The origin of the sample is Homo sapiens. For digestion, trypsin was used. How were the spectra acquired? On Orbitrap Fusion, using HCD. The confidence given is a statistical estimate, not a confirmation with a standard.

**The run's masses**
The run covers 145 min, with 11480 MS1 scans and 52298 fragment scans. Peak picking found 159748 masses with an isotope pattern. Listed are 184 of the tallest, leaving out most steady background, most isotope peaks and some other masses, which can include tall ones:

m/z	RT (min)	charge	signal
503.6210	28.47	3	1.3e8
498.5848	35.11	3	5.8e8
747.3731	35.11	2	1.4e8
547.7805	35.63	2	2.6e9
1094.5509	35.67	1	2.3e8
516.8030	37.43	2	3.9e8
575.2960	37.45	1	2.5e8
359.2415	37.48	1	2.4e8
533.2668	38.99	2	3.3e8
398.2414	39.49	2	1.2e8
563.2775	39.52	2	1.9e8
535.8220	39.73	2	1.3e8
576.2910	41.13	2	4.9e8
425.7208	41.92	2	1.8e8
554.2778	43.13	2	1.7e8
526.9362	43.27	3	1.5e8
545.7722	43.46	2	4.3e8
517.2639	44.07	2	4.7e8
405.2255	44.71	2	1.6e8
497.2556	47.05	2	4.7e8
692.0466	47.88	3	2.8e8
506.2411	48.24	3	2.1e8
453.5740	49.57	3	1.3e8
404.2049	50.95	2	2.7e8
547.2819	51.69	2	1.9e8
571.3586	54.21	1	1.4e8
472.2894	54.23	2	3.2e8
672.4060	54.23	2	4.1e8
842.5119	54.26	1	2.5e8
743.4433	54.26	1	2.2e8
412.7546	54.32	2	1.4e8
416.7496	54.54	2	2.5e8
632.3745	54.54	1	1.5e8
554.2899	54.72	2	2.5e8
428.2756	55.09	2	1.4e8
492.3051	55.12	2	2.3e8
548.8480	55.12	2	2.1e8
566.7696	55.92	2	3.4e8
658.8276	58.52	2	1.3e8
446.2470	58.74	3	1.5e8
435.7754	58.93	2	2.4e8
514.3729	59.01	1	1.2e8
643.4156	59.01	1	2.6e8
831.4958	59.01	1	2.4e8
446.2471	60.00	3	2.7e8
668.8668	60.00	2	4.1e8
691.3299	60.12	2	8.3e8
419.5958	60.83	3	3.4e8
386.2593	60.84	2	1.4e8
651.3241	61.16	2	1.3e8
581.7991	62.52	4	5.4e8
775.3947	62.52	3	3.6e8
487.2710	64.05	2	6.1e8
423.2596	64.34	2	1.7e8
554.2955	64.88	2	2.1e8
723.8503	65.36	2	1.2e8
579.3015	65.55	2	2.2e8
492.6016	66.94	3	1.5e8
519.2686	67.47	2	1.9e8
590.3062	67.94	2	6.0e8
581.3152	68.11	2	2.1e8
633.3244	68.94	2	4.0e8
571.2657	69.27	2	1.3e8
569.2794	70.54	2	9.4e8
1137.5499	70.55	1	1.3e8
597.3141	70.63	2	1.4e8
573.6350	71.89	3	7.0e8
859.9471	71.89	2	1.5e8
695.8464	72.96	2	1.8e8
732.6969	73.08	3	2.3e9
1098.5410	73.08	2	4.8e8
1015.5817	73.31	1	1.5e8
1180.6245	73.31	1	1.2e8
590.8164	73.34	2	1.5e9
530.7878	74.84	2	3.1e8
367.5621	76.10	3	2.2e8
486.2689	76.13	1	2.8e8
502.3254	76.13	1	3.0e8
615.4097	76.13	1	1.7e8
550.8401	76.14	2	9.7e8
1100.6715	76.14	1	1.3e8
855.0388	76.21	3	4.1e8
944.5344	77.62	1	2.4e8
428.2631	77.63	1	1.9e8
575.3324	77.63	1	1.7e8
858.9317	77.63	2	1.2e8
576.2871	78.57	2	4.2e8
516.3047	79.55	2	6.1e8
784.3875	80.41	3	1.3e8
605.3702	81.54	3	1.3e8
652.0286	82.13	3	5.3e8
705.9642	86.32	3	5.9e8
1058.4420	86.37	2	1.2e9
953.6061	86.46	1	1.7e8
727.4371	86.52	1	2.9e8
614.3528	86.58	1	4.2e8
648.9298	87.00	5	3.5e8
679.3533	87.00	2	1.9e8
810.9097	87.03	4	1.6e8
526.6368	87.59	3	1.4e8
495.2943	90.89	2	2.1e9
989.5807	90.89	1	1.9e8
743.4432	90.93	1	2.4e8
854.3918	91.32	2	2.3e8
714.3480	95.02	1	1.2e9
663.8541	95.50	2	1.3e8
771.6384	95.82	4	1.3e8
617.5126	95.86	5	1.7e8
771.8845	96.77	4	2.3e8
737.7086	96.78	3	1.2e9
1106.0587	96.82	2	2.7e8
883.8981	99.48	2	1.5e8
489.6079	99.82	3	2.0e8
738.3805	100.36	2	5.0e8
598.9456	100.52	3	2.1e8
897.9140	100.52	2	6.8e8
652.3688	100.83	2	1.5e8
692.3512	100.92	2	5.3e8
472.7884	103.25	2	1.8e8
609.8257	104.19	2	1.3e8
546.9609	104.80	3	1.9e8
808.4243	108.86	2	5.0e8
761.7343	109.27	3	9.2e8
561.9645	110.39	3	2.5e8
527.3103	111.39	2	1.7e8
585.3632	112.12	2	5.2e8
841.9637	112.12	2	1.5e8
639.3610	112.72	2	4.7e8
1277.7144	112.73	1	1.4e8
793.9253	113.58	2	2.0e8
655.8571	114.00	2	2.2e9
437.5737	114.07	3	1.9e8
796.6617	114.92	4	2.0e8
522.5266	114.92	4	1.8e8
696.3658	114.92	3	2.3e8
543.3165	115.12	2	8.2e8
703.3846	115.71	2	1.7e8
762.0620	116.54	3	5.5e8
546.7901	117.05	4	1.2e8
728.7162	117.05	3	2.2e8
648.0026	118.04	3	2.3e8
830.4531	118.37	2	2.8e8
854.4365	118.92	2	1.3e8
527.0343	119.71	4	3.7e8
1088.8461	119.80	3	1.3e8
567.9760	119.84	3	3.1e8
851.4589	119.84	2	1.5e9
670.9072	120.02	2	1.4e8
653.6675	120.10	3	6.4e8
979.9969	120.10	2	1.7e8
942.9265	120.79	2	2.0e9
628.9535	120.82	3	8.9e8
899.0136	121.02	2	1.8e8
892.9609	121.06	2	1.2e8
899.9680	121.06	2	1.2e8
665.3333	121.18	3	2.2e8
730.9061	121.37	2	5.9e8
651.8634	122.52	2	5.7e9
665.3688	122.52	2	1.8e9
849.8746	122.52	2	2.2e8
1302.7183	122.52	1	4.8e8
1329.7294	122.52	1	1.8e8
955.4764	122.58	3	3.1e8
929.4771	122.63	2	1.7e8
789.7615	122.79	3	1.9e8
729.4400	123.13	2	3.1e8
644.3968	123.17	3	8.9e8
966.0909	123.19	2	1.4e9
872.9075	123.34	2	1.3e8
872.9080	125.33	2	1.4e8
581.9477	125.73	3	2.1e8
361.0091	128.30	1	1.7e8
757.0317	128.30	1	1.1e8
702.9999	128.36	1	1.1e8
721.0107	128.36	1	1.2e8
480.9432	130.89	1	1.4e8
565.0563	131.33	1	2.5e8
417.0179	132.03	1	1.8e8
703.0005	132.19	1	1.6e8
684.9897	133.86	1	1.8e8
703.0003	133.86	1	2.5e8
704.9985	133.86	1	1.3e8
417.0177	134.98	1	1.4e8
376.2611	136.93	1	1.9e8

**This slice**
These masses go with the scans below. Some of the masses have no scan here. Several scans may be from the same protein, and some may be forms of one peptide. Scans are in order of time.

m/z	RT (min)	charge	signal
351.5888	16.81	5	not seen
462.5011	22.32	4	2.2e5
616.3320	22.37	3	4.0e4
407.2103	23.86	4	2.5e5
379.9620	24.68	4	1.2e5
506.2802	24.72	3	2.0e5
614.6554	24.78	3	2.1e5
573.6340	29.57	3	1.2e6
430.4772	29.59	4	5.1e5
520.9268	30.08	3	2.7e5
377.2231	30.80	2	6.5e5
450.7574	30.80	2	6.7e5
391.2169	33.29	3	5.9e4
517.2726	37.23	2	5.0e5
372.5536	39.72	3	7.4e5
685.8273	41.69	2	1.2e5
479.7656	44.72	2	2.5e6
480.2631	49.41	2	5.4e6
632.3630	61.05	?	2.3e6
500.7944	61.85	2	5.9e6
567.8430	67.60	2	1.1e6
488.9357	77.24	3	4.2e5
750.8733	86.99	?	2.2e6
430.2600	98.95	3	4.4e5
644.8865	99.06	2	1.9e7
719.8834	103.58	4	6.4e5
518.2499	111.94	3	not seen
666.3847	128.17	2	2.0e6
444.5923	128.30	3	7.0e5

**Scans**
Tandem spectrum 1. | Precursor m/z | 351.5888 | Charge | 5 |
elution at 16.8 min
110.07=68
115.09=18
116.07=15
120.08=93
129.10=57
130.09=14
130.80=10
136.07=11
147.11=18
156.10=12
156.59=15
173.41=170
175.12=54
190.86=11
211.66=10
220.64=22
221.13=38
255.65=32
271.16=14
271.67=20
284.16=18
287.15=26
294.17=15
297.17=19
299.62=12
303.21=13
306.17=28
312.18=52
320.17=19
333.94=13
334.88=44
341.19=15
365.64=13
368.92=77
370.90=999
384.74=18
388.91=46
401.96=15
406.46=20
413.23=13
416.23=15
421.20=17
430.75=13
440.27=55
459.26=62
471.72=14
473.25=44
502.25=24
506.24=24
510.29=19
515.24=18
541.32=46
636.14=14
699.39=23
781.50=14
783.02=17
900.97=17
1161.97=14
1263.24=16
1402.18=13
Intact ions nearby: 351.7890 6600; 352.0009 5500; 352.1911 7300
ID: LTFRPHSTDSATHRK [0.90]
Source protein: RNA polymerase-associated protein LEO1 (LEO1, Q8WVC0)
Assignments: imm(F) = 120.08; imm(H) = 110.07; y1-18 = 129.10; y3 = 440.27; y4 = 541.32; y6 = 699.39; y3(2+) = 220.64; y1 = 147.11; y6-18(2+) = 341.19; y1-17 = 130.09; y4(2+) = 271.16; y2 = 303.21

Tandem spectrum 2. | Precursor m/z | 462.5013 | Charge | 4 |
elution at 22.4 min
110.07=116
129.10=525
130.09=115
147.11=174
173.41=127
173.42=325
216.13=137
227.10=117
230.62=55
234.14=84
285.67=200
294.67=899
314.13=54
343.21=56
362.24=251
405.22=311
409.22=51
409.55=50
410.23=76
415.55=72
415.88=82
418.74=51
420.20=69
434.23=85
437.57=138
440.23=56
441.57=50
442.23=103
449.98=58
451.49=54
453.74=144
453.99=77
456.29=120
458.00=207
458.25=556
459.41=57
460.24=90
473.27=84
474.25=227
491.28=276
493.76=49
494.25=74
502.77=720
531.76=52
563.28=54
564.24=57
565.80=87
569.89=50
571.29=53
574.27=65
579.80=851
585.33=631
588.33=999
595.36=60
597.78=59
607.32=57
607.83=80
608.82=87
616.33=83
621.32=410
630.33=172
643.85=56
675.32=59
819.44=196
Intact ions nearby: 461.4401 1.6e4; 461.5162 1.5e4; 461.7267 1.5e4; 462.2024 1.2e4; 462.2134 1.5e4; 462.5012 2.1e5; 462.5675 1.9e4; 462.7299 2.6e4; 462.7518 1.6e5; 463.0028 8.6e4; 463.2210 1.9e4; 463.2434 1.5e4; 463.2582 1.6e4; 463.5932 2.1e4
ID: RVSLEPHQGPGTPESKK [0.98]
Source protein: Nuclear mitotic apparatus protein 1 (NUMA1, Q14980)
Assignments: y5 = 588.33; y5(2+) = 294.67; b11(2+) = 579.80; b9(2+) = 502.77; b5 = 585.33; precursor-17(4+) = 458.25; y1-18 = 129.10; b12-18(2+) = 621.32; y4 = 491.28; y3 = 362.24; b8(2+) = 474.25; precursor-18(4+) = 458.00; y5-18(2+) = 285.67; b7 = 819.44; y1 = 147.11; b12(2+) = 630.33; internal-SK = 216.13; b4 = 456.29; internal-EP = 227.10; imm(H) = 110.07; y1-17 = 130.09; y9-17(2+) = 442.23; y4-18 = 473.27; precursor(3+) = 616.33; b7(2+) = 410.23; b9-17(2+) = 494.25; internal-PHQG = 420.20; internal-PHQGPG = 574.27; b3 = 343.21; internal-PES = 314.13; b11-17(2+) = 571.29; b9-18(2+) = 493.76

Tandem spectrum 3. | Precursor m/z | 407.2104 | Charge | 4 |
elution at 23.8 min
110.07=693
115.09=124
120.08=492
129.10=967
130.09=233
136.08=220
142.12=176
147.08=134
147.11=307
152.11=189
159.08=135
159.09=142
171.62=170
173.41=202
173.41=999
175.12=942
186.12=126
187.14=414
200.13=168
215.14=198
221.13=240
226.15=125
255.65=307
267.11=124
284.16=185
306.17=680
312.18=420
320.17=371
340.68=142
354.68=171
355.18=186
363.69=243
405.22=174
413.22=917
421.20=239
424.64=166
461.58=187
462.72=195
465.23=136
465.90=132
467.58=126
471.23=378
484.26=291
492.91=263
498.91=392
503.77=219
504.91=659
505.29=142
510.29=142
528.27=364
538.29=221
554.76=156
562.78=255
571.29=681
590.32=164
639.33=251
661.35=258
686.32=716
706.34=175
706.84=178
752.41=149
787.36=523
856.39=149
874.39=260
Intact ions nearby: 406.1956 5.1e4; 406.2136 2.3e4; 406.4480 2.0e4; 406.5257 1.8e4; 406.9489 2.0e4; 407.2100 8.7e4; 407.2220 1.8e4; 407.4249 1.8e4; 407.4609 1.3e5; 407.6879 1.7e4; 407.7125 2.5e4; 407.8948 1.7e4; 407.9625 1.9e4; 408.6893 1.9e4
Relative to scan 1, this peptide measures about 128.10 Da lighter. Shifted by that mass: that scan's y2 to 175.12 (y1 here), y3 to 312.18 (y2 here), y4 to 413.22 (y3 here), y6 to 571.29 (y5 here).
ID: LTFRPHSTDSATHR [0.99]
Source protein: RNA polymerase-associated protein LEO1 (LEO1, Q8WVC0)
Assignments: y1 = 175.12; y3 = 413.22; y6 = 686.32; imm(H) = 110.07; y5 = 571.29; y13(3+) = 504.91; y7 = 787.36; imm(F) = 120.08; y2 = 312.18; a2 = 187.14; y12(3+) = 471.23; b9(2+) = 528.27; y4 = 484.26; y8 = 874.39; b10-18(2+) = 562.78; internal-FRPH = 538.29; b2 = 215.14; y12(2+) isotope = 706.84; y12(2+) = 706.34; internal-TFR = 405.22; y10(2+) = 554.76; y8-18 = 856.39; internal-SA = 159.08

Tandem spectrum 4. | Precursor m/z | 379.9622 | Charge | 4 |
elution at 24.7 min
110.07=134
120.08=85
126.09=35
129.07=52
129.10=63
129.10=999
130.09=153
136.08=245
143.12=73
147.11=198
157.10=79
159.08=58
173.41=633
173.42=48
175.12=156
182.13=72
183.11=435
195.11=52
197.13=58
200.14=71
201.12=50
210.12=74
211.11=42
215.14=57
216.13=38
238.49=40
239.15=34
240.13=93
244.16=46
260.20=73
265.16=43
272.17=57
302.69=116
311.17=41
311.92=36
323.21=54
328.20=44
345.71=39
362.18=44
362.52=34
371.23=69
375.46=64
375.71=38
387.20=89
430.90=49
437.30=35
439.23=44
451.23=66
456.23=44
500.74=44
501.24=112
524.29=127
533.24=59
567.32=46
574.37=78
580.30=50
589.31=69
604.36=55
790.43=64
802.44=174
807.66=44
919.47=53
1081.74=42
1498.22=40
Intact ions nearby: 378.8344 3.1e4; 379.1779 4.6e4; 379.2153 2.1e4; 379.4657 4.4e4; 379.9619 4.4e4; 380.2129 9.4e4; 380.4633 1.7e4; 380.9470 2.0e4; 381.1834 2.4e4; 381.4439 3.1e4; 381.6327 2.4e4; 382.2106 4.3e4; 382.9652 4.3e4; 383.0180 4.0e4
ID: QVLEKEGESKELK [0.99]
Source protein: Nuclear mitotic apparatus protein 1 (NUMA1, Q14980)
Assignments: y1-18 = 129.10; y1 = 147.11; y1-17 = 130.09; y9(2+) = 524.29; y5(2+) = 302.69; y7-17(2+) = 387.20; b2-18 = 210.12; y2 = 260.20; a2 = 200.14; y3-18 = 371.23; y8-18(2+) = 451.23; y7 = 790.43; precursor-18(4+) = 375.46; y5 = 604.36; b3-18 = 323.21; y8 = 919.47; b9(2+) = 500.74; b2-17 = 211.11; precursor-18(4+) isotope = 375.71

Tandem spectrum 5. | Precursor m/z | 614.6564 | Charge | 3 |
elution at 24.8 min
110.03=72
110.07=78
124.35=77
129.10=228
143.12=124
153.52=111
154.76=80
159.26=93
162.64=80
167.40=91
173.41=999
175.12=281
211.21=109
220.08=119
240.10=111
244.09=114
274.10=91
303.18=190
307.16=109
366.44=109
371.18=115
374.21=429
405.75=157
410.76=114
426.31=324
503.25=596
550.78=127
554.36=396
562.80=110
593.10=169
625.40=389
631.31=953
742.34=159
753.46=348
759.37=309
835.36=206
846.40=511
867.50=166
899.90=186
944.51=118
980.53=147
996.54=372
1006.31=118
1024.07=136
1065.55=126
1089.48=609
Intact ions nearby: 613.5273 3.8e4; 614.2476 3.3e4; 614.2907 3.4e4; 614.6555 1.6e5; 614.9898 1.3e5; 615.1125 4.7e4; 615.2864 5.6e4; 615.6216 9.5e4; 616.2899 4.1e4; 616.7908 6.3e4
ID: LK[Methyl]AVQAQGGESQQEAQR [0.85]
Source protein: Nuclear mitotic apparatus protein 1 (NUMA1, Q14980)
Assignments: y5 = 631.31; y10 = 1089.48; y4 = 503.25; y7 = 846.40; y3 = 374.21; b5 = 554.36; b6 = 625.40; b10 = 996.54; b7 = 753.46; b4 = 426.31; y6 = 759.37; y1 = 175.12; y2 = 303.18; b9 = 867.50; y6-17 = 742.34; b8(2+) = 405.75; y6-18(2+) = 371.18; internal-GGE = 244.09; y5-18(2+) = 307.16; internal-GES = 274.10

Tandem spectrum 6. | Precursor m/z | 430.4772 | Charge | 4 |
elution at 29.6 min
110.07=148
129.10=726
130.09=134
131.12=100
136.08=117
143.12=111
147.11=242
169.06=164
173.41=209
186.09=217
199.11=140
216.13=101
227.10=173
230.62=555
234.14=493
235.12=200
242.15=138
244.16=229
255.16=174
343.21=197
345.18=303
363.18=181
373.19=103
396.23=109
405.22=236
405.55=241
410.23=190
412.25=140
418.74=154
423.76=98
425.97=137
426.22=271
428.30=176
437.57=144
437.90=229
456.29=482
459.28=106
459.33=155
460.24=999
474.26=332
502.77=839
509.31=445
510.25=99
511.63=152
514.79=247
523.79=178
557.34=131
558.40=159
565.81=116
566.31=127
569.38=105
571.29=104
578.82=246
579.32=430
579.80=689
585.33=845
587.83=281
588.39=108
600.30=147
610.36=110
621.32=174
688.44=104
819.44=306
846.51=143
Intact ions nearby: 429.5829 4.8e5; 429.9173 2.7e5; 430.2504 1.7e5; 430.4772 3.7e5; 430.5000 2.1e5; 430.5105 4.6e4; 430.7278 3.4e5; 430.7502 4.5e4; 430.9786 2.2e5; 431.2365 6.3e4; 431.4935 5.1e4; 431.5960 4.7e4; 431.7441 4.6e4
Against scan 2, this peptide measures about 128.10 Da lighter. Recurring here: scan 2's b4, b5, b7, b7(2+), b8(2+), b9(2+), b11(2+) and y1. Moved by the same mass, divided by the ion's charge: that scan's y3 to 234.14 (y2 here), y4 to 363.18 (y3 here), y5 to 460.24 (y4 here), y5(2+) to 230.62 (y4(2+) here).
ID: RVSLEPHQGPGTPESK [0.99]
Source protein: Nuclear mitotic apparatus protein 1 (NUMA1, Q14980)
Assignments: y4 = 460.24; b5 = 585.33; b9(2+) = 502.77; y1-18 = 129.10; b11(2+) = 579.80; y4(2+) = 230.62; y2 = 234.14; b4 = 456.29; b8(2+) = 474.26; b7 = 819.44; y3-18 = 345.18; precursor-17(4+) = 426.22; y1 = 147.11; internal-QG = 186.09; internal-PH = 235.12; b3 = 343.21; b7(2+) = 410.23; y3 = 363.18; a4 = 428.30; b12-18(2+) = 621.32; internal-EP = 227.10; imm(H) = 110.07; y6-18 = 600.30; internal-TP = 199.11; precursor-18(4+) = 425.97; y1-17 = 130.09; a5 = 557.34; b11-17(2+) = 571.29; y2-18 = 216.13; y10-18(2+) = 510.25

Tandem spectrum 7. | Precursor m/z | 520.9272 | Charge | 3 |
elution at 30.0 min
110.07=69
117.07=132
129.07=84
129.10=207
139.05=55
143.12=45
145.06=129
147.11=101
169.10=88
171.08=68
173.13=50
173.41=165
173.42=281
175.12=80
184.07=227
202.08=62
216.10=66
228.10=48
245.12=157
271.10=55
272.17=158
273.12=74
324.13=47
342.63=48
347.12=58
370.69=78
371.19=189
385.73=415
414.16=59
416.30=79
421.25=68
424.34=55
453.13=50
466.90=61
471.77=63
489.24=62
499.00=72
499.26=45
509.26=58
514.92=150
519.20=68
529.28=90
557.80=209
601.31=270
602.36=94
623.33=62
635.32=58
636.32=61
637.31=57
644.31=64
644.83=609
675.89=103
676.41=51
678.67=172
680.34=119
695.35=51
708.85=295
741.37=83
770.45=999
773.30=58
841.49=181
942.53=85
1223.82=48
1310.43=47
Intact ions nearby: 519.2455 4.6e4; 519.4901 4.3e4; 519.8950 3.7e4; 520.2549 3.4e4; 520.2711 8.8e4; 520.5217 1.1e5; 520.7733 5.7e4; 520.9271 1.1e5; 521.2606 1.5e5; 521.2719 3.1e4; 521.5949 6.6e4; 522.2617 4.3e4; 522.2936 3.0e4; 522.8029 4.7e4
ID: GSGASSGDTAPAADKLR [0.99]
Source protein: Alpha-1,2-mannosyltransferase ALG9 (ALG9, Q9H6U8)
Assignments: y7 = 770.45; y13(2+) = 644.83; y7(2+) = 385.73; y15(2+) = 708.85; y12(2+) = 601.31; b3-18 = 184.07; y11(2+) = 557.80; y8 = 841.49; a4 = 245.12; precursor-18(3+) = 514.92; a2 = 117.07; b2 = 145.06; y14(2+) = 680.34; y5 = 602.36; y10(2+) = 529.28; internal-AP = 169.10; y9 = 942.53; internal-GA = 129.07; y1 = 175.12; y3 = 416.30; b4 = 273.12; y8(2+) = 421.25; internal-SGA = 216.10; y9(2+) = 471.77; b3 = 202.08; y13-17(2+) = 636.32; internal-SSGD = 347.12; b10-18 = 773.30

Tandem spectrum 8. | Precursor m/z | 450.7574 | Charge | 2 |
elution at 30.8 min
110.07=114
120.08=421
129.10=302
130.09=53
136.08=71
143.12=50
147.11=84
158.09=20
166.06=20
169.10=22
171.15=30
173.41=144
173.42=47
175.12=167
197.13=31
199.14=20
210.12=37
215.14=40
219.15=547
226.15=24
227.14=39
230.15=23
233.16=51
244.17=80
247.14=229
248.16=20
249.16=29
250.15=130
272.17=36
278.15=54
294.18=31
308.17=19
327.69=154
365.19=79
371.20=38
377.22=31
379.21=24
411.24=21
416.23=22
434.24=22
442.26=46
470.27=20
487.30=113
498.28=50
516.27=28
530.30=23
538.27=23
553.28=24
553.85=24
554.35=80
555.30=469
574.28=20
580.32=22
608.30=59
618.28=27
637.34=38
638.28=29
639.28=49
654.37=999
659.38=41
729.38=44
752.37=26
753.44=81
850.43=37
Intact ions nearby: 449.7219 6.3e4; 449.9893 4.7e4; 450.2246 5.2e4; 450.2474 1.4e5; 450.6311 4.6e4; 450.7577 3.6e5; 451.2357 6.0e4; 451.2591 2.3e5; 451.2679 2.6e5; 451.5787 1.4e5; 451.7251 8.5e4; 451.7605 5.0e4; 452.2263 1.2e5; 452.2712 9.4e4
ID: FVVGSHVR [0.99]
Source protein: DNA replication licensing factor MCM2 (MCM2, P49736)
Assignments: y6 = 654.37; a2 = 219.15; y5 = 555.30; imm(F) = 120.08; b2 = 247.14; y1 = 175.12; y6(2+) = 327.69; imm(H) = 110.07; y7 = 753.44; y5(2+) = 278.15; y4 = 498.28; y6-17 = 637.34; y7(2+) = 377.22; internal-VV-28 = 171.15; y5-17 = 538.27; y3 = 411.24; internal-VV = 199.14; y1-17 = 158.09

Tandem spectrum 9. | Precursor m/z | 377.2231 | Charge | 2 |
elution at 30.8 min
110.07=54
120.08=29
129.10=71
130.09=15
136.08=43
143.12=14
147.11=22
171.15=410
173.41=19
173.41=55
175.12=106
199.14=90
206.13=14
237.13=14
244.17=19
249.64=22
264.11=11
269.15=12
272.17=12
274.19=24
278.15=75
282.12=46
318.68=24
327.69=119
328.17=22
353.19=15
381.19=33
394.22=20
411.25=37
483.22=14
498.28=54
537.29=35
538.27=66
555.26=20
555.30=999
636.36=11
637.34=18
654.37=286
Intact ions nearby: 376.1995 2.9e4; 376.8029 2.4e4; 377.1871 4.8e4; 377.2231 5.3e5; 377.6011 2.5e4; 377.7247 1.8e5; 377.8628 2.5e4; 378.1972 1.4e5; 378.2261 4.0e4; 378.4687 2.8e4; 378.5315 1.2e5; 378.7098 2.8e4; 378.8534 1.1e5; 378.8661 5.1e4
Relative to scan 8, the neutral mass is about 147.07 Da lighter. The two peak together, so the shorter may have broken off the longer in the ion source. Shared peaks include that scan's y1, y3, y4, y5, y5(2+), y6 and y6(2+).
ID: VVGSHVR [0.99]
Source protein: DNA replication licensing factor MCM2 (MCM2, P49736)
Assignments: y5 = 555.30; a2 = 171.15; y6 = 654.37; y6(2+) = 327.69; y1 = 175.12; b2 = 199.14; y5(2+) = 278.15; y5-17 = 538.27; imm(H) = 110.07; y4 = 498.28; internal-GSH = 282.12; y3 = 411.25; y5-18 = 537.29; internal-VGSH = 381.19; y2 = 274.19; y6-18(2+) = 318.68; y4(2+) = 249.64; y3-17 = 394.22; y6-17 = 637.34; internal-HV = 237.13; y5-18(2+) = 269.15; y6-18 = 636.36; internal-GSH-18 = 264.11

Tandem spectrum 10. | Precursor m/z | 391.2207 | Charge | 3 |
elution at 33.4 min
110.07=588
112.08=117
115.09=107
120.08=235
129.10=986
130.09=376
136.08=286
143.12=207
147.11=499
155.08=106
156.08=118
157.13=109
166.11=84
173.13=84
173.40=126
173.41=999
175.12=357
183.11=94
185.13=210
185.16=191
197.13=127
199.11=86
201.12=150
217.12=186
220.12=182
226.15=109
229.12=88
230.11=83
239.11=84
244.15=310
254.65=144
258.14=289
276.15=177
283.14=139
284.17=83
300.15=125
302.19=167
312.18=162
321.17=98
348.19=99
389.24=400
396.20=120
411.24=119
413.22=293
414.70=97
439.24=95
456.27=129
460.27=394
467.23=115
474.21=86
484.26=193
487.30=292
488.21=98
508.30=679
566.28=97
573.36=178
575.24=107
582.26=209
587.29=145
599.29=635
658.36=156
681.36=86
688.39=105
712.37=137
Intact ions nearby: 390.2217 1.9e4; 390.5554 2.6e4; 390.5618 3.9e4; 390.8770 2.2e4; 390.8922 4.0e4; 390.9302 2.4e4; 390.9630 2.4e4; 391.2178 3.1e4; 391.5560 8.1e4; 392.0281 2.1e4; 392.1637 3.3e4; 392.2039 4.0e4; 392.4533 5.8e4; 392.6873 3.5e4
ID: GRAQADLALEK [0.99]
Source protein: Nuclear mitotic apparatus protein 1 (NUMA1, Q14980)
Assignments: y1-18 = 129.10; b6 = 599.29; y1 = 147.11; y3 = 389.24; y4 = 460.27; y1-17 = 130.09; b4 = 413.22; y2-18 = 258.14; b6-17 = 582.26; b5 = 484.26; y5 = 573.36; y2 = 276.15; b7 = 712.37; a5 = 456.27; internal-ADL = 300.15; b4-17 = 396.20; b5-17 = 467.23; y6 = 688.39

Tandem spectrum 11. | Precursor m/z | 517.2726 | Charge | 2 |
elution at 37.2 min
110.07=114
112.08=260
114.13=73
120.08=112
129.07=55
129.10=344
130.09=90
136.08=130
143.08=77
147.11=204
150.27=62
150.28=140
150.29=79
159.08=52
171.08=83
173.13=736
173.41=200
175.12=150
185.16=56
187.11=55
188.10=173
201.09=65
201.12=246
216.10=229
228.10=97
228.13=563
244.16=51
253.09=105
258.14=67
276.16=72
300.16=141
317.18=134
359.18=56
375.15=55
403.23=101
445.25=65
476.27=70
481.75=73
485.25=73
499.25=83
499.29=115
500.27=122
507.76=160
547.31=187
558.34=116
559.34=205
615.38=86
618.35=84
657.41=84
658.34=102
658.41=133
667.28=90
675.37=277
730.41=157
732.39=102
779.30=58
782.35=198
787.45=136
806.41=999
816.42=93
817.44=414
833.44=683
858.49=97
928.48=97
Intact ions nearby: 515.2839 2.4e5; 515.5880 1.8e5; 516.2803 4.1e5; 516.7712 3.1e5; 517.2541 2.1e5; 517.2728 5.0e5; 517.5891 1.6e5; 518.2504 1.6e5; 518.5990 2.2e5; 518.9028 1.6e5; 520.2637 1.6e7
ID: AK[Formyl]MQASIEK [0.90]
Source protein: Nucleophosmin (NPM1, P06748)
Assignments: y7 = 806.41; b2 = 228.13; y1-18 = 129.10; y6 = 675.37; y1 = 147.11; y5 = 547.31; y6-17 = 658.34; y1-17 = 130.09; y8(2+) = 481.75; y2 = 276.16; y4 = 476.27; y2-18 = 258.14; b3 = 359.18

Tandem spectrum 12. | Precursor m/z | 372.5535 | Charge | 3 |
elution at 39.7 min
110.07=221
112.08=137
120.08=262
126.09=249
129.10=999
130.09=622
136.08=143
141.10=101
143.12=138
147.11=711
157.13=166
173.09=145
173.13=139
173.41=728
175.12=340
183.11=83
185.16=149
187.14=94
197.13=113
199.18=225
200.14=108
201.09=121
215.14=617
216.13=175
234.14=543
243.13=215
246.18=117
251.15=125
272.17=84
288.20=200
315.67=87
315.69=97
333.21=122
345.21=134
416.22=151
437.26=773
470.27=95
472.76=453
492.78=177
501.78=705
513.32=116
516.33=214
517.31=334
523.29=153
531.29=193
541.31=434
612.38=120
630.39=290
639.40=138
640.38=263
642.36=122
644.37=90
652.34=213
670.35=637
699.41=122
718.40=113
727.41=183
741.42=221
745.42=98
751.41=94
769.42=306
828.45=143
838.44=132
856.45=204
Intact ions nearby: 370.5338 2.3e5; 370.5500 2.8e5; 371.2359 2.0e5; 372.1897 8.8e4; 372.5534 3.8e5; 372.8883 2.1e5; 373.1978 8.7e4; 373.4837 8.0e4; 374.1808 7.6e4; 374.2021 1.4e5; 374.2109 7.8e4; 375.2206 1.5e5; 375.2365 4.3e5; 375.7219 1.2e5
ID: LEALRAEVSK [0.98]
Source protein: Nuclear mitotic apparatus protein 1 (NUMA1, Q14980)
Assignments: y1-18 = 129.10; y8(2+) = 437.26; y1 = 147.11; y9(2+) = 501.78; y1-17 = 130.09; a2 = 215.14; y2 = 234.14; b2 = 243.13; y9-18(2+) = 492.78; y2-18 = 216.13; y3 = 333.21; internal-EALR = 470.27

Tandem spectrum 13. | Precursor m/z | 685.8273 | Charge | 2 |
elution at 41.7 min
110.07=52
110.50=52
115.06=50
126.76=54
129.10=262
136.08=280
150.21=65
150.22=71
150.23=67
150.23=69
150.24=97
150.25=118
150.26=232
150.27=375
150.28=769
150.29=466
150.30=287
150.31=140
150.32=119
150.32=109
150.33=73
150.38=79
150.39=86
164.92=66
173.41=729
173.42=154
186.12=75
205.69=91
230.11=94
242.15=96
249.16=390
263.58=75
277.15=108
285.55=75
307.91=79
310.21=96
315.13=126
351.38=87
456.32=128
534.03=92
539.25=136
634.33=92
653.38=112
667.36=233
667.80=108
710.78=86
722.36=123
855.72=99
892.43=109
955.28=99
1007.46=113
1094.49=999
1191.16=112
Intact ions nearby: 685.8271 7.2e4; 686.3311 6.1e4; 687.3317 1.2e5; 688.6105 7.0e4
ID: no peptide assigned

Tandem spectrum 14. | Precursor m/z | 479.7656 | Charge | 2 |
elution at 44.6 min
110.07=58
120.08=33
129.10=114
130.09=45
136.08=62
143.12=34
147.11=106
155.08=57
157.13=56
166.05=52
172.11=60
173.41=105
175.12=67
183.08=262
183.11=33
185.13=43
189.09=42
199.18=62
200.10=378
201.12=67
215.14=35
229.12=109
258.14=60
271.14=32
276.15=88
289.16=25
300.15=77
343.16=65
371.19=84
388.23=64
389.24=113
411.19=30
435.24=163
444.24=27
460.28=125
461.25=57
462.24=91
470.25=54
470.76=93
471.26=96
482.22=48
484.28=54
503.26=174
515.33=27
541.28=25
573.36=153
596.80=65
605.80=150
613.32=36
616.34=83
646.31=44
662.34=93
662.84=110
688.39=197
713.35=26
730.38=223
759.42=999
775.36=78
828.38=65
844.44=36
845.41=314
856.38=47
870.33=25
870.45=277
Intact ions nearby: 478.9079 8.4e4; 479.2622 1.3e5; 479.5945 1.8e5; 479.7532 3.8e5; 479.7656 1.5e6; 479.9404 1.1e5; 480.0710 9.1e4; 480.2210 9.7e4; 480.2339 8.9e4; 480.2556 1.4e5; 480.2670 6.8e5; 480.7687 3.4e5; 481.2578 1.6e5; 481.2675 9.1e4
Against scan 10, this peptide measures about 213.12 Da lighter. The peaks in common include that scan's y1, y2, y3, y4, y5 and y6. Shifted by that mass: scan 10's b4 to 200.10 (b2 here), b5 to 271.14 (b3 here).
ID: AQADLALEK [0.99]
Source protein: Nuclear mitotic apparatus protein 1 (NUMA1, Q14980)
Assignments: y7 = 759.42; b2 = 200.10; y8-17 = 870.45; b2-17 = 183.08; y6 = 688.39; y8-18(2+) = 435.24; y5 = 573.36; y4 = 460.28; y1-18 = 129.10; y3 = 389.24; internal-DL = 229.12; y1 = 147.11; precursor-18(2+) = 470.76; y2 = 276.15; internal-ADLA = 371.19; internal-ADL = 300.15; internal-DL-28 = 201.12; y2-18 = 258.14; a2 = 172.11; internal-LA-28 = 157.13; b5-17 = 482.22; y1-17 = 130.09; internal-LA = 185.13; b3 = 271.14; y8(2+) = 444.24

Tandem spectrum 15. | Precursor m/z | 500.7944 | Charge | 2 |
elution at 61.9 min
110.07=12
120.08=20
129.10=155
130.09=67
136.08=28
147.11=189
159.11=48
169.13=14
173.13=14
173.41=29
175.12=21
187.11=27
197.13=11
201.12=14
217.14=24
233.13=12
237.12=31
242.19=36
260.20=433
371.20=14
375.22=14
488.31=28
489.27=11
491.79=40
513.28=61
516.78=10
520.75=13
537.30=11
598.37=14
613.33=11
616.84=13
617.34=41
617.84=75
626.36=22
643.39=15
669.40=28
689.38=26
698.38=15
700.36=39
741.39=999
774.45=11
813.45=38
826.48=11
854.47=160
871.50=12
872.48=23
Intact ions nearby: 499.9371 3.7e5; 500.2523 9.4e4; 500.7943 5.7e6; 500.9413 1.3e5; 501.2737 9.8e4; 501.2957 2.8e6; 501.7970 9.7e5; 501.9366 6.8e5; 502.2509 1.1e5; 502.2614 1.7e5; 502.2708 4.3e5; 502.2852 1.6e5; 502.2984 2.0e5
ID: GAIRDIDLK [0.98]
Source protein: Serine/arginine-rich splicing factor 1 (SRSF1, Q07955)
Assignments: b7 = 741.39; y2 = 260.20; y1 = 147.11; b8 = 854.47; y1-18 = 129.10; y1-17 = 130.09; b5 = 513.28; precursor-18(2+) = 491.79; y2-18 = 242.19; y4 = 488.31; b6 = 626.36; a6 = 598.37; y3 = 375.22; b7(2+) = 371.20; a8 = 826.48

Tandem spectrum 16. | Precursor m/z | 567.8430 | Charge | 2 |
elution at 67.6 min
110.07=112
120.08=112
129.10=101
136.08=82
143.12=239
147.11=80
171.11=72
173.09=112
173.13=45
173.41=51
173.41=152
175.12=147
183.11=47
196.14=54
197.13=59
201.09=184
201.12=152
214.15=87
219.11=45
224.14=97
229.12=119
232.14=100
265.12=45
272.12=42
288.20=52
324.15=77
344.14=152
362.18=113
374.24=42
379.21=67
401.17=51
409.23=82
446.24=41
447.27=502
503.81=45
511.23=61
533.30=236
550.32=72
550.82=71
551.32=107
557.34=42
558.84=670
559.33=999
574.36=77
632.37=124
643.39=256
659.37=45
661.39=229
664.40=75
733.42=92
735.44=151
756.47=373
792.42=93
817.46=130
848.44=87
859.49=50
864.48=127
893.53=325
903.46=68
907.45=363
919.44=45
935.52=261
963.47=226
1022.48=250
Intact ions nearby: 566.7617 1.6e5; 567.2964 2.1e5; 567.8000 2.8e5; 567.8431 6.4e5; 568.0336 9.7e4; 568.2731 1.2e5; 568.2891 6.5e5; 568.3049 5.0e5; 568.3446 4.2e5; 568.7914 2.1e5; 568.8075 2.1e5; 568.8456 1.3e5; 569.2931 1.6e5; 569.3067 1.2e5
ID: QLHLNQLIR [0.99]
Source protein: DNA replication licensing factor MCM2 (MCM2, P49736)
Assignments: precursor-17(2+) = 559.33; precursor-18(2+) = 558.84; y7(2+) = 447.27; y6 = 756.47; y7 = 893.53; y5 = 643.39; y1 = 175.12; b3-17 = 362.18; imm(H) = 110.07; b2-18 = 224.14; a2 = 214.15; b3 = 379.21; y2 = 288.20; y8(2+) = 503.81
Likely interfering peptide: LDDMSSIVQK/2 at m/z 568.29, with y1 = 147.11; b2 = 229.12; b3 = 344.14; y3 = 374.24; y5 = 574.36; y6 = 661.39; y7 = 792.42; y8 = 907.45; y9 = 1022.48

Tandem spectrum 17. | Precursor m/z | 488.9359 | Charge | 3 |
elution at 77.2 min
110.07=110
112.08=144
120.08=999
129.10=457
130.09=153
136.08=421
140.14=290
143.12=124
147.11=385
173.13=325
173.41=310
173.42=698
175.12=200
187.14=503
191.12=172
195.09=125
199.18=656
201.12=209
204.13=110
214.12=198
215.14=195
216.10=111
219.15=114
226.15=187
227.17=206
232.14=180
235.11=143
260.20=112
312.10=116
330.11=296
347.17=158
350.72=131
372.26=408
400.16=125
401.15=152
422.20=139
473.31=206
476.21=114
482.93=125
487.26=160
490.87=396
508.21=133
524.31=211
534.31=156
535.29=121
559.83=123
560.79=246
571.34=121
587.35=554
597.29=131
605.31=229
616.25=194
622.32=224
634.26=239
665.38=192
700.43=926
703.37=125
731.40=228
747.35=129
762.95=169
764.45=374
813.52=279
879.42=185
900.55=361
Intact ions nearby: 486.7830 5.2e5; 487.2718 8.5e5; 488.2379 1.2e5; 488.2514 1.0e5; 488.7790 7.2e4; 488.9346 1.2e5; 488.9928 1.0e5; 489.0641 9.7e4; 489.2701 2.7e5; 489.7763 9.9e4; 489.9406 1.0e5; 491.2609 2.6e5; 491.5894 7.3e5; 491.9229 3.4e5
ID: QSMAFSILNTPKK [0.99]
Source protein: Nuclear mitotic apparatus protein 1 (NUMA1, Q14980)
Assignments: imm(F) = 120.08; y6 = 700.43; y5 = 587.35; y1-18 = 129.10; y3 = 372.26; y1 = 147.11; y8 = 900.55; b3-17 = 330.11; y7 = 813.52; b6-18 = 634.26; y9(2+) = 524.31; y4 = 473.31; y1-17 = 130.09; b4-17 = 401.15; y6(2+) = 350.72; b7-18 = 747.35; precursor-18(3+) = 482.93; b4-18 = 400.16; y10(2+) = 559.83; b2 = 216.10

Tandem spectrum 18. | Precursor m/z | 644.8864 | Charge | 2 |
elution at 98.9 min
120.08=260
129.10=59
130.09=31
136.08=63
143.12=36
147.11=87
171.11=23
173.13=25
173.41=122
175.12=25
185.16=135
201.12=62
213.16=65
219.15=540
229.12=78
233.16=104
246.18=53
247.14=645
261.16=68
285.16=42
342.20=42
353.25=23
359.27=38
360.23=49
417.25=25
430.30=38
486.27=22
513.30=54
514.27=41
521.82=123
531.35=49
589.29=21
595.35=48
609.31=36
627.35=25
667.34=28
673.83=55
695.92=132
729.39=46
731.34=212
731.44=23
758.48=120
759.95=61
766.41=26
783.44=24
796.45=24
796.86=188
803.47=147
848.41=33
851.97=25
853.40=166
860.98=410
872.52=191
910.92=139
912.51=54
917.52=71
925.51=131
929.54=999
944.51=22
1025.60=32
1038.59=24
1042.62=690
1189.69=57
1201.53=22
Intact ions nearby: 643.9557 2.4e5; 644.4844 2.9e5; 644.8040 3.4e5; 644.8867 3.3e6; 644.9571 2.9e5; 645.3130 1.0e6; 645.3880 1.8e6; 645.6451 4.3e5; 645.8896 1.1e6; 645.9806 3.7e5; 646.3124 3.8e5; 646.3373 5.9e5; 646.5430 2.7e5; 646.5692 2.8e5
ID: VFIGNLNTALVK [0.90]; VFIGNLNTAIVK [0.05]
Source protein: RNA-binding protein Raly (RALY, Q9UKM9) (or a close relative)
Assignments under the best match: y9 = 929.54; y10 = 1042.62; b2 = 247.14; a2 = 219.15; imm(F) = 120.08; y8 = 872.52; internal-LV-28 = 185.16; y10(2+) = 521.82; y7 = 758.48; internal-FI-28 = 233.16; y1 = 147.11; internal-FI = 261.16; internal-LV = 213.16; y1-18 = 129.10; y11 = 1189.69; y10-17(2+) = 513.30; y9-17 = 912.51; y2 = 246.18; y5 = 531.35; b3 = 360.23; y11(2+) = 595.35; internal-IGN = 285.16; b5-17 = 514.27; y4 = 430.30; y3 = 359.27; internal-IG-28 = 143.12; y1-17 = 130.09; b4 = 417.25; b6-17 = 627.35; internal-IG = 171.11

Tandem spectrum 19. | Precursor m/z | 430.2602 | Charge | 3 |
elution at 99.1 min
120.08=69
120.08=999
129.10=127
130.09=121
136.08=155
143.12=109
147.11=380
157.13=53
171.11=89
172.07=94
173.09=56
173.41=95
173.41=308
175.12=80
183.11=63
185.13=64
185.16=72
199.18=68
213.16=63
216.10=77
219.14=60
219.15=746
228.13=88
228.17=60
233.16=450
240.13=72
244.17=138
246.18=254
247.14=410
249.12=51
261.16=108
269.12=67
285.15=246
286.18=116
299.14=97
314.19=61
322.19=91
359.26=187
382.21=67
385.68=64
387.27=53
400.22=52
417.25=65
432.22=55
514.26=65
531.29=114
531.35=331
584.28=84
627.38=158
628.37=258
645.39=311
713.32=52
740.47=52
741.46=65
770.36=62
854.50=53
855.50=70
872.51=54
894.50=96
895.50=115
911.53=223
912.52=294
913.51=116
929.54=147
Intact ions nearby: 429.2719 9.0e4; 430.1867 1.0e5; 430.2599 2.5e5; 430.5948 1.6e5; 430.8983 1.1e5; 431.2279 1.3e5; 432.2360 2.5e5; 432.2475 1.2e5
Same neutral mass as scan 18, in a different charge state and at about the same time. Recurring here: that scan's b2, b4, y1, y2, y3, y5, y8 and y9.
ID: VFIGNLNTALVK [0.90]; VFIGNLNTAIVK [0.05]
Source protein: RNA-binding protein Raly (RALY, Q9UKM9) (or a close relative)
Assignments under the best match: imm(F) = 120.08; a2 = 219.15; internal-FI-28 = 233.16; b2 = 247.14; y1 = 147.11; y5 = 531.35; y6 = 645.39; y9-17 = 912.52; y6-17 = 628.37; y2 = 246.18; internal-IGN = 285.15; y9-18 = 911.53; y3 = 359.26; y6-18 = 627.38; y9 = 929.54; y1-18 = 129.10; y1-17 = 130.09; internal-TAL = 286.18; b5 = 531.29; internal-IG-28 = 143.12; internal-FI = 261.16; internal-GN = 172.07; internal-IG = 171.11; internal-NL = 228.13; internal-NT = 216.10; internal-LV-28 = 185.16; b5-17 = 514.26; b4 = 417.25; internal-AL = 185.13; internal-LV = 213.16; y6-18(2+) = 314.19; y2-18 = 228.17; internal-TA = 173.09; internal-FIGN = 432.22; y8 = 872.51; internal-AL-28 = 157.13; y8-18 = 854.50; internal-LNTA = 400.22; y7-18 = 740.47

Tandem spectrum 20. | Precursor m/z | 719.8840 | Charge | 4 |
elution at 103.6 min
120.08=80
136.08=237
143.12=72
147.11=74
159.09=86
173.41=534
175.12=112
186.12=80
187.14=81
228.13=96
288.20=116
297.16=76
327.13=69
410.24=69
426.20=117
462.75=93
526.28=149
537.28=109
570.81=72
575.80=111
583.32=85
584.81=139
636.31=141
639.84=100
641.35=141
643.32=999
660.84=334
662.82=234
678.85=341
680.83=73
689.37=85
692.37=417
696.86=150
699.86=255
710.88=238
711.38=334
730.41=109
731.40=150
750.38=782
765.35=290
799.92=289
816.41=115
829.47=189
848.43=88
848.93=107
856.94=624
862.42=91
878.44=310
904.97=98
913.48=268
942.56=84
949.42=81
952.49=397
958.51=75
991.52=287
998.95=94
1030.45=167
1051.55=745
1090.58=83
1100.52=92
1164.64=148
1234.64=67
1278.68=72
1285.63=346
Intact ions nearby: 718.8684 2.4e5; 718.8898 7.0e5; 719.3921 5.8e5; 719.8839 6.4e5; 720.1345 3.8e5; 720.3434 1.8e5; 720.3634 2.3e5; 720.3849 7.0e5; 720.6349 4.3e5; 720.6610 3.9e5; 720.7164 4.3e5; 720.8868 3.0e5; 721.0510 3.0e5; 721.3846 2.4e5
ID: GIDIHGVPYVINVTLPDEKQNYVHR [0.99]
Source protein: ATP-dependent RNA helicase DDX1 (DDX1, Q92499)
Assignments: y10(2+) = 643.32; y12(2+) = 750.38; b10 = 1051.55; y14(2+) = 856.94; b7 = 692.37; b9 = 952.49; y10 = 1285.63; y13(2+) = 799.92; y15(2+) = 913.48; y11(2+) = 699.86; imm(Y) = 136.08; b10(2+) = 526.28; b11 = 1164.64; y6 = 816.41; y1 = 175.12; y8(2+) = 537.28; y14-17(2+) isotope = 848.93; b12(2+) = 639.84; y15-17(2+) = 904.97; internal-IN = 228.13; y14-17(2+) = 848.43; b13(2+) = 689.37; b6(2+) = 297.16; b12 = 1278.68; a2 = 143.12
Likely interfering peptide: RKDPELWGSVLLESNPYR/3 at m/z 720.38, with y5 = 636.31; y6 = 765.35; y7 = 878.44; y8 = 991.52; y9 = 1090.58; y11 = 1234.64

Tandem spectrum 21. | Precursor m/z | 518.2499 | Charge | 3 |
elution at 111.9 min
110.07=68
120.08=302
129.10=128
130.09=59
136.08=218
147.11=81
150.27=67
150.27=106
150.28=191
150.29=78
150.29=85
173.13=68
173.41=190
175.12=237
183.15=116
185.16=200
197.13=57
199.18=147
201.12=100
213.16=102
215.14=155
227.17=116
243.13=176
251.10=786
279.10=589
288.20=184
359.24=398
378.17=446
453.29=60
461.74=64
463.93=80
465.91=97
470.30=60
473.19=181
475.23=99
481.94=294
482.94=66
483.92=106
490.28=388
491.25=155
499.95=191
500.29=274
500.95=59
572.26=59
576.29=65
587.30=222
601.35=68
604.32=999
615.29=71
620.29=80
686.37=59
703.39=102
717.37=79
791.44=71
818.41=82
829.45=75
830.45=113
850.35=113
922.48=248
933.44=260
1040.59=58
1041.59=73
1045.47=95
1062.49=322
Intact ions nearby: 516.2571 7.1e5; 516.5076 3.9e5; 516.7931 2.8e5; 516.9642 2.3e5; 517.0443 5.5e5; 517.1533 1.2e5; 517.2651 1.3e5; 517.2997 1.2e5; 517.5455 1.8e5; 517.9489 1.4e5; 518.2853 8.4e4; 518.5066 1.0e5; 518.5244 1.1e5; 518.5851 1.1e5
ID: DYVIEDDVNMAIR [0.99]
Source protein: DNA replication licensing factor MCM2 (MCM2, P49736)
Assignments: y5 = 604.32; a2 = 251.10; b2 = 279.10; b3 = 378.17; y3 = 359.24; y4 = 490.28; y9 = 1062.49; y8 = 933.44; y1 = 175.12; y5-17 = 587.30; imm(Y) = 136.08; internal-VI-28 = 185.16; y2 = 288.20; internal-IEDD = 473.19; internal-IE = 243.13; b4 = 491.25; internal-IE-28 = 215.14; b7 = 850.35; internal-VI = 213.16; y6 = 703.39; y7 = 818.41; b5 = 620.29; y6-17 = 686.37

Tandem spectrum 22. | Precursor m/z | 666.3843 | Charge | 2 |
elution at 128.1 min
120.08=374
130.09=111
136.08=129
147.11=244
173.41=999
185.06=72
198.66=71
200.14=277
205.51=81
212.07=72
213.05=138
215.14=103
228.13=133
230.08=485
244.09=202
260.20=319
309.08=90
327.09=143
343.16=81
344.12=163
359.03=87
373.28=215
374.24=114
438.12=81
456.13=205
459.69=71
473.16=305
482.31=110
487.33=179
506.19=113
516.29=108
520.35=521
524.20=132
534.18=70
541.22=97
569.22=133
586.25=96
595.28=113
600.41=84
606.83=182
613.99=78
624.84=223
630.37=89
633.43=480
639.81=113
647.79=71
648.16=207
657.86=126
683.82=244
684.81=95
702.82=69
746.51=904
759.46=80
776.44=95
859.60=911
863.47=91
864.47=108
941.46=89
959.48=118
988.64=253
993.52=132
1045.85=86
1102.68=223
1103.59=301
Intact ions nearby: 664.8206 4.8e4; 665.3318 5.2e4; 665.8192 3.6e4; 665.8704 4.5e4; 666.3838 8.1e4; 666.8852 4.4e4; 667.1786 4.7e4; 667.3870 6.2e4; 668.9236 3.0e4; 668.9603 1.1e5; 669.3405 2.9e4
ID: DNNELLLFILK [0.99]
Source protein: DNA replication licensing factor MCM2 (MCM2, P49736)
Assignments: y7 = 859.60; y6 = 746.51; y4 = 520.35; b2 = 230.08; y5 = 633.43; imm(F) = 120.08; y2 = 260.20; b4 = 473.16; y8 = 988.64; y1 = 147.11; y9 = 1102.68; y3 = 373.28; b4-17 = 456.13; internal-NE = 244.09; internal-LLLF = 487.33; b3 = 344.12; b3-17 = 327.09; b2-17 = 213.05; b5-17 = 569.22; precursor-17(2+) = 657.86; b8 = 959.48; internal-LLF = 374.24; y1-17 = 130.09; b5 = 586.25; b8-18 = 941.46; b2-18 = 212.07

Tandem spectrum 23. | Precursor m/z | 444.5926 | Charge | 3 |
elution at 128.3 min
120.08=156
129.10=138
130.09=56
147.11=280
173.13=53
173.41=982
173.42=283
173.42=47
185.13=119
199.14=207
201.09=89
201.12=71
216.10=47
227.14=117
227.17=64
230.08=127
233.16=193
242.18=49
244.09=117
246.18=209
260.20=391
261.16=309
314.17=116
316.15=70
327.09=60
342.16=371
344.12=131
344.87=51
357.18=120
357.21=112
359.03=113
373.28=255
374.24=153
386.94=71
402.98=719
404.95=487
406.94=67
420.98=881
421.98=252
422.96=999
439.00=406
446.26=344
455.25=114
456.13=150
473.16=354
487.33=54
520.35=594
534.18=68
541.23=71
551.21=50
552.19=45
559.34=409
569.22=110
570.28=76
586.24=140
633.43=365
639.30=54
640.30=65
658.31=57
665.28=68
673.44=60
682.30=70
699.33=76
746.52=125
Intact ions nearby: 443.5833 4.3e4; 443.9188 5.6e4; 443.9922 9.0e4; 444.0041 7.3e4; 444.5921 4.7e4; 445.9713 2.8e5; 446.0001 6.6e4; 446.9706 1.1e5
Same neutral mass as scan 22, at another charge and at about the same time. Shared peaks include scan 22's b4, b5, y1, y2, y3, y4, y5 and y6.
ID: DNNELLLFILK [0.99]
Source protein: DNA replication licensing factor MCM2 (MCM2, P49736)
Assignments: y4 = 520.35; y2 = 260.20; y5 = 633.43; b4 = 473.16; y1 = 147.11; y3 = 373.28; imm(F) = 120.08; internal-LLF = 374.24; b4-17 = 456.13; b5 = 586.24; y1-18 = 129.10; b3 = 344.12; b2 = 230.08; y6 = 746.52; internal-NEL = 357.18; b5-17 = 569.22; b6 = 699.33; b6-17 = 682.30; b3-17 = 327.09; y1-17 = 130.09; internal-LLLF = 487.33; y2-18 = 242.18

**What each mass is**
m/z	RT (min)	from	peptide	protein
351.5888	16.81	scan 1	LTFRPHSTDSATHRK	LEO1
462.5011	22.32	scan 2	RVSLEPHQGPGTPESKK	NUMA1
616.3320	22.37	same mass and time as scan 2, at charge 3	RVSLEPHQGPGTPESKK	NUMA1
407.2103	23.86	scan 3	LTFRPHSTDSATHR	LEO1
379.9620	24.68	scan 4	QVLEKEGESKELK	NUMA1
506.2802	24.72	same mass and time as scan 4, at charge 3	QVLEKEGESKELK	NUMA1
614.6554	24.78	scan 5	LK[Methyl]AVQAQGGESQQEAQR	NUMA1
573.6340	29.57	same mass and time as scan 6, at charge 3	RVSLEPHQGPGTPESK	NUMA1
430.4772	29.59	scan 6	RVSLEPHQGPGTPESK	NUMA1
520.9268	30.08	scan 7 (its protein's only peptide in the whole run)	GSGASSGDTAPAADKLR	ALG9 (rests on one peptide)
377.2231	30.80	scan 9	VVGSHVR	MCM2
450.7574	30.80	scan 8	FVVGSHVR	MCM2
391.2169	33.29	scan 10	GRAQADLALEK	NUMA1
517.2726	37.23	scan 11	AK[Formyl]MQASIEK	NPM1
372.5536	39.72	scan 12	LEALRAEVSK	NUMA1
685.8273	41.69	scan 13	unassigned	-
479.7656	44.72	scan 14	AQADLALEK	NUMA1
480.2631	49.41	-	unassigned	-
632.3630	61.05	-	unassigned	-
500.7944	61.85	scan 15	GAIRDIDLK	SRSF1
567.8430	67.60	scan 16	QLHLNQLIR	MCM2
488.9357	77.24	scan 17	QSMAFSILNTPKK	NUMA1
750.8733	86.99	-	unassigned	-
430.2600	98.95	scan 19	VFIGNLNTALVK	RALY (or a close relative)
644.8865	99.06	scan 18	VFIGNLNTALVK	RALY (or a close relative)
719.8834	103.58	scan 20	GIDIHGVPYVINVTLPDEKQNYVHR	DDX1
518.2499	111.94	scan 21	DYVIEDDVNMAIR	MCM2
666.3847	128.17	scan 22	DNNELLLFILK	MCM2
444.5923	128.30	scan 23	DNNELLLFILK	MCM2

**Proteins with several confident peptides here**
- Scans 1 and 3: 2 peptides of RNA polymerase-associated protein LEO1 (LEO1, Q8WVC0). These scans cover residues 489-503 of its 666 residues.
- Scans 2, 4, 5, 6, 10, 12, 14 and 17: 8 peptides of Nuclear mitotic apparatus protein 1 (NUMA1, Q14980). These scans cover residues 1014-1024, 1122-1131, 1240-1252, 1572-1588, 1989-2005 and 2046-2058 of its 2115 residues.
- Scans 8, 9, 16, 21, 22 and 23: 5 peptides of DNA replication licensing factor MCM2 (MCM2, P49736). These scans cover residues 299-307, 678-685, 784-796 and 827-837 of its 904 residues.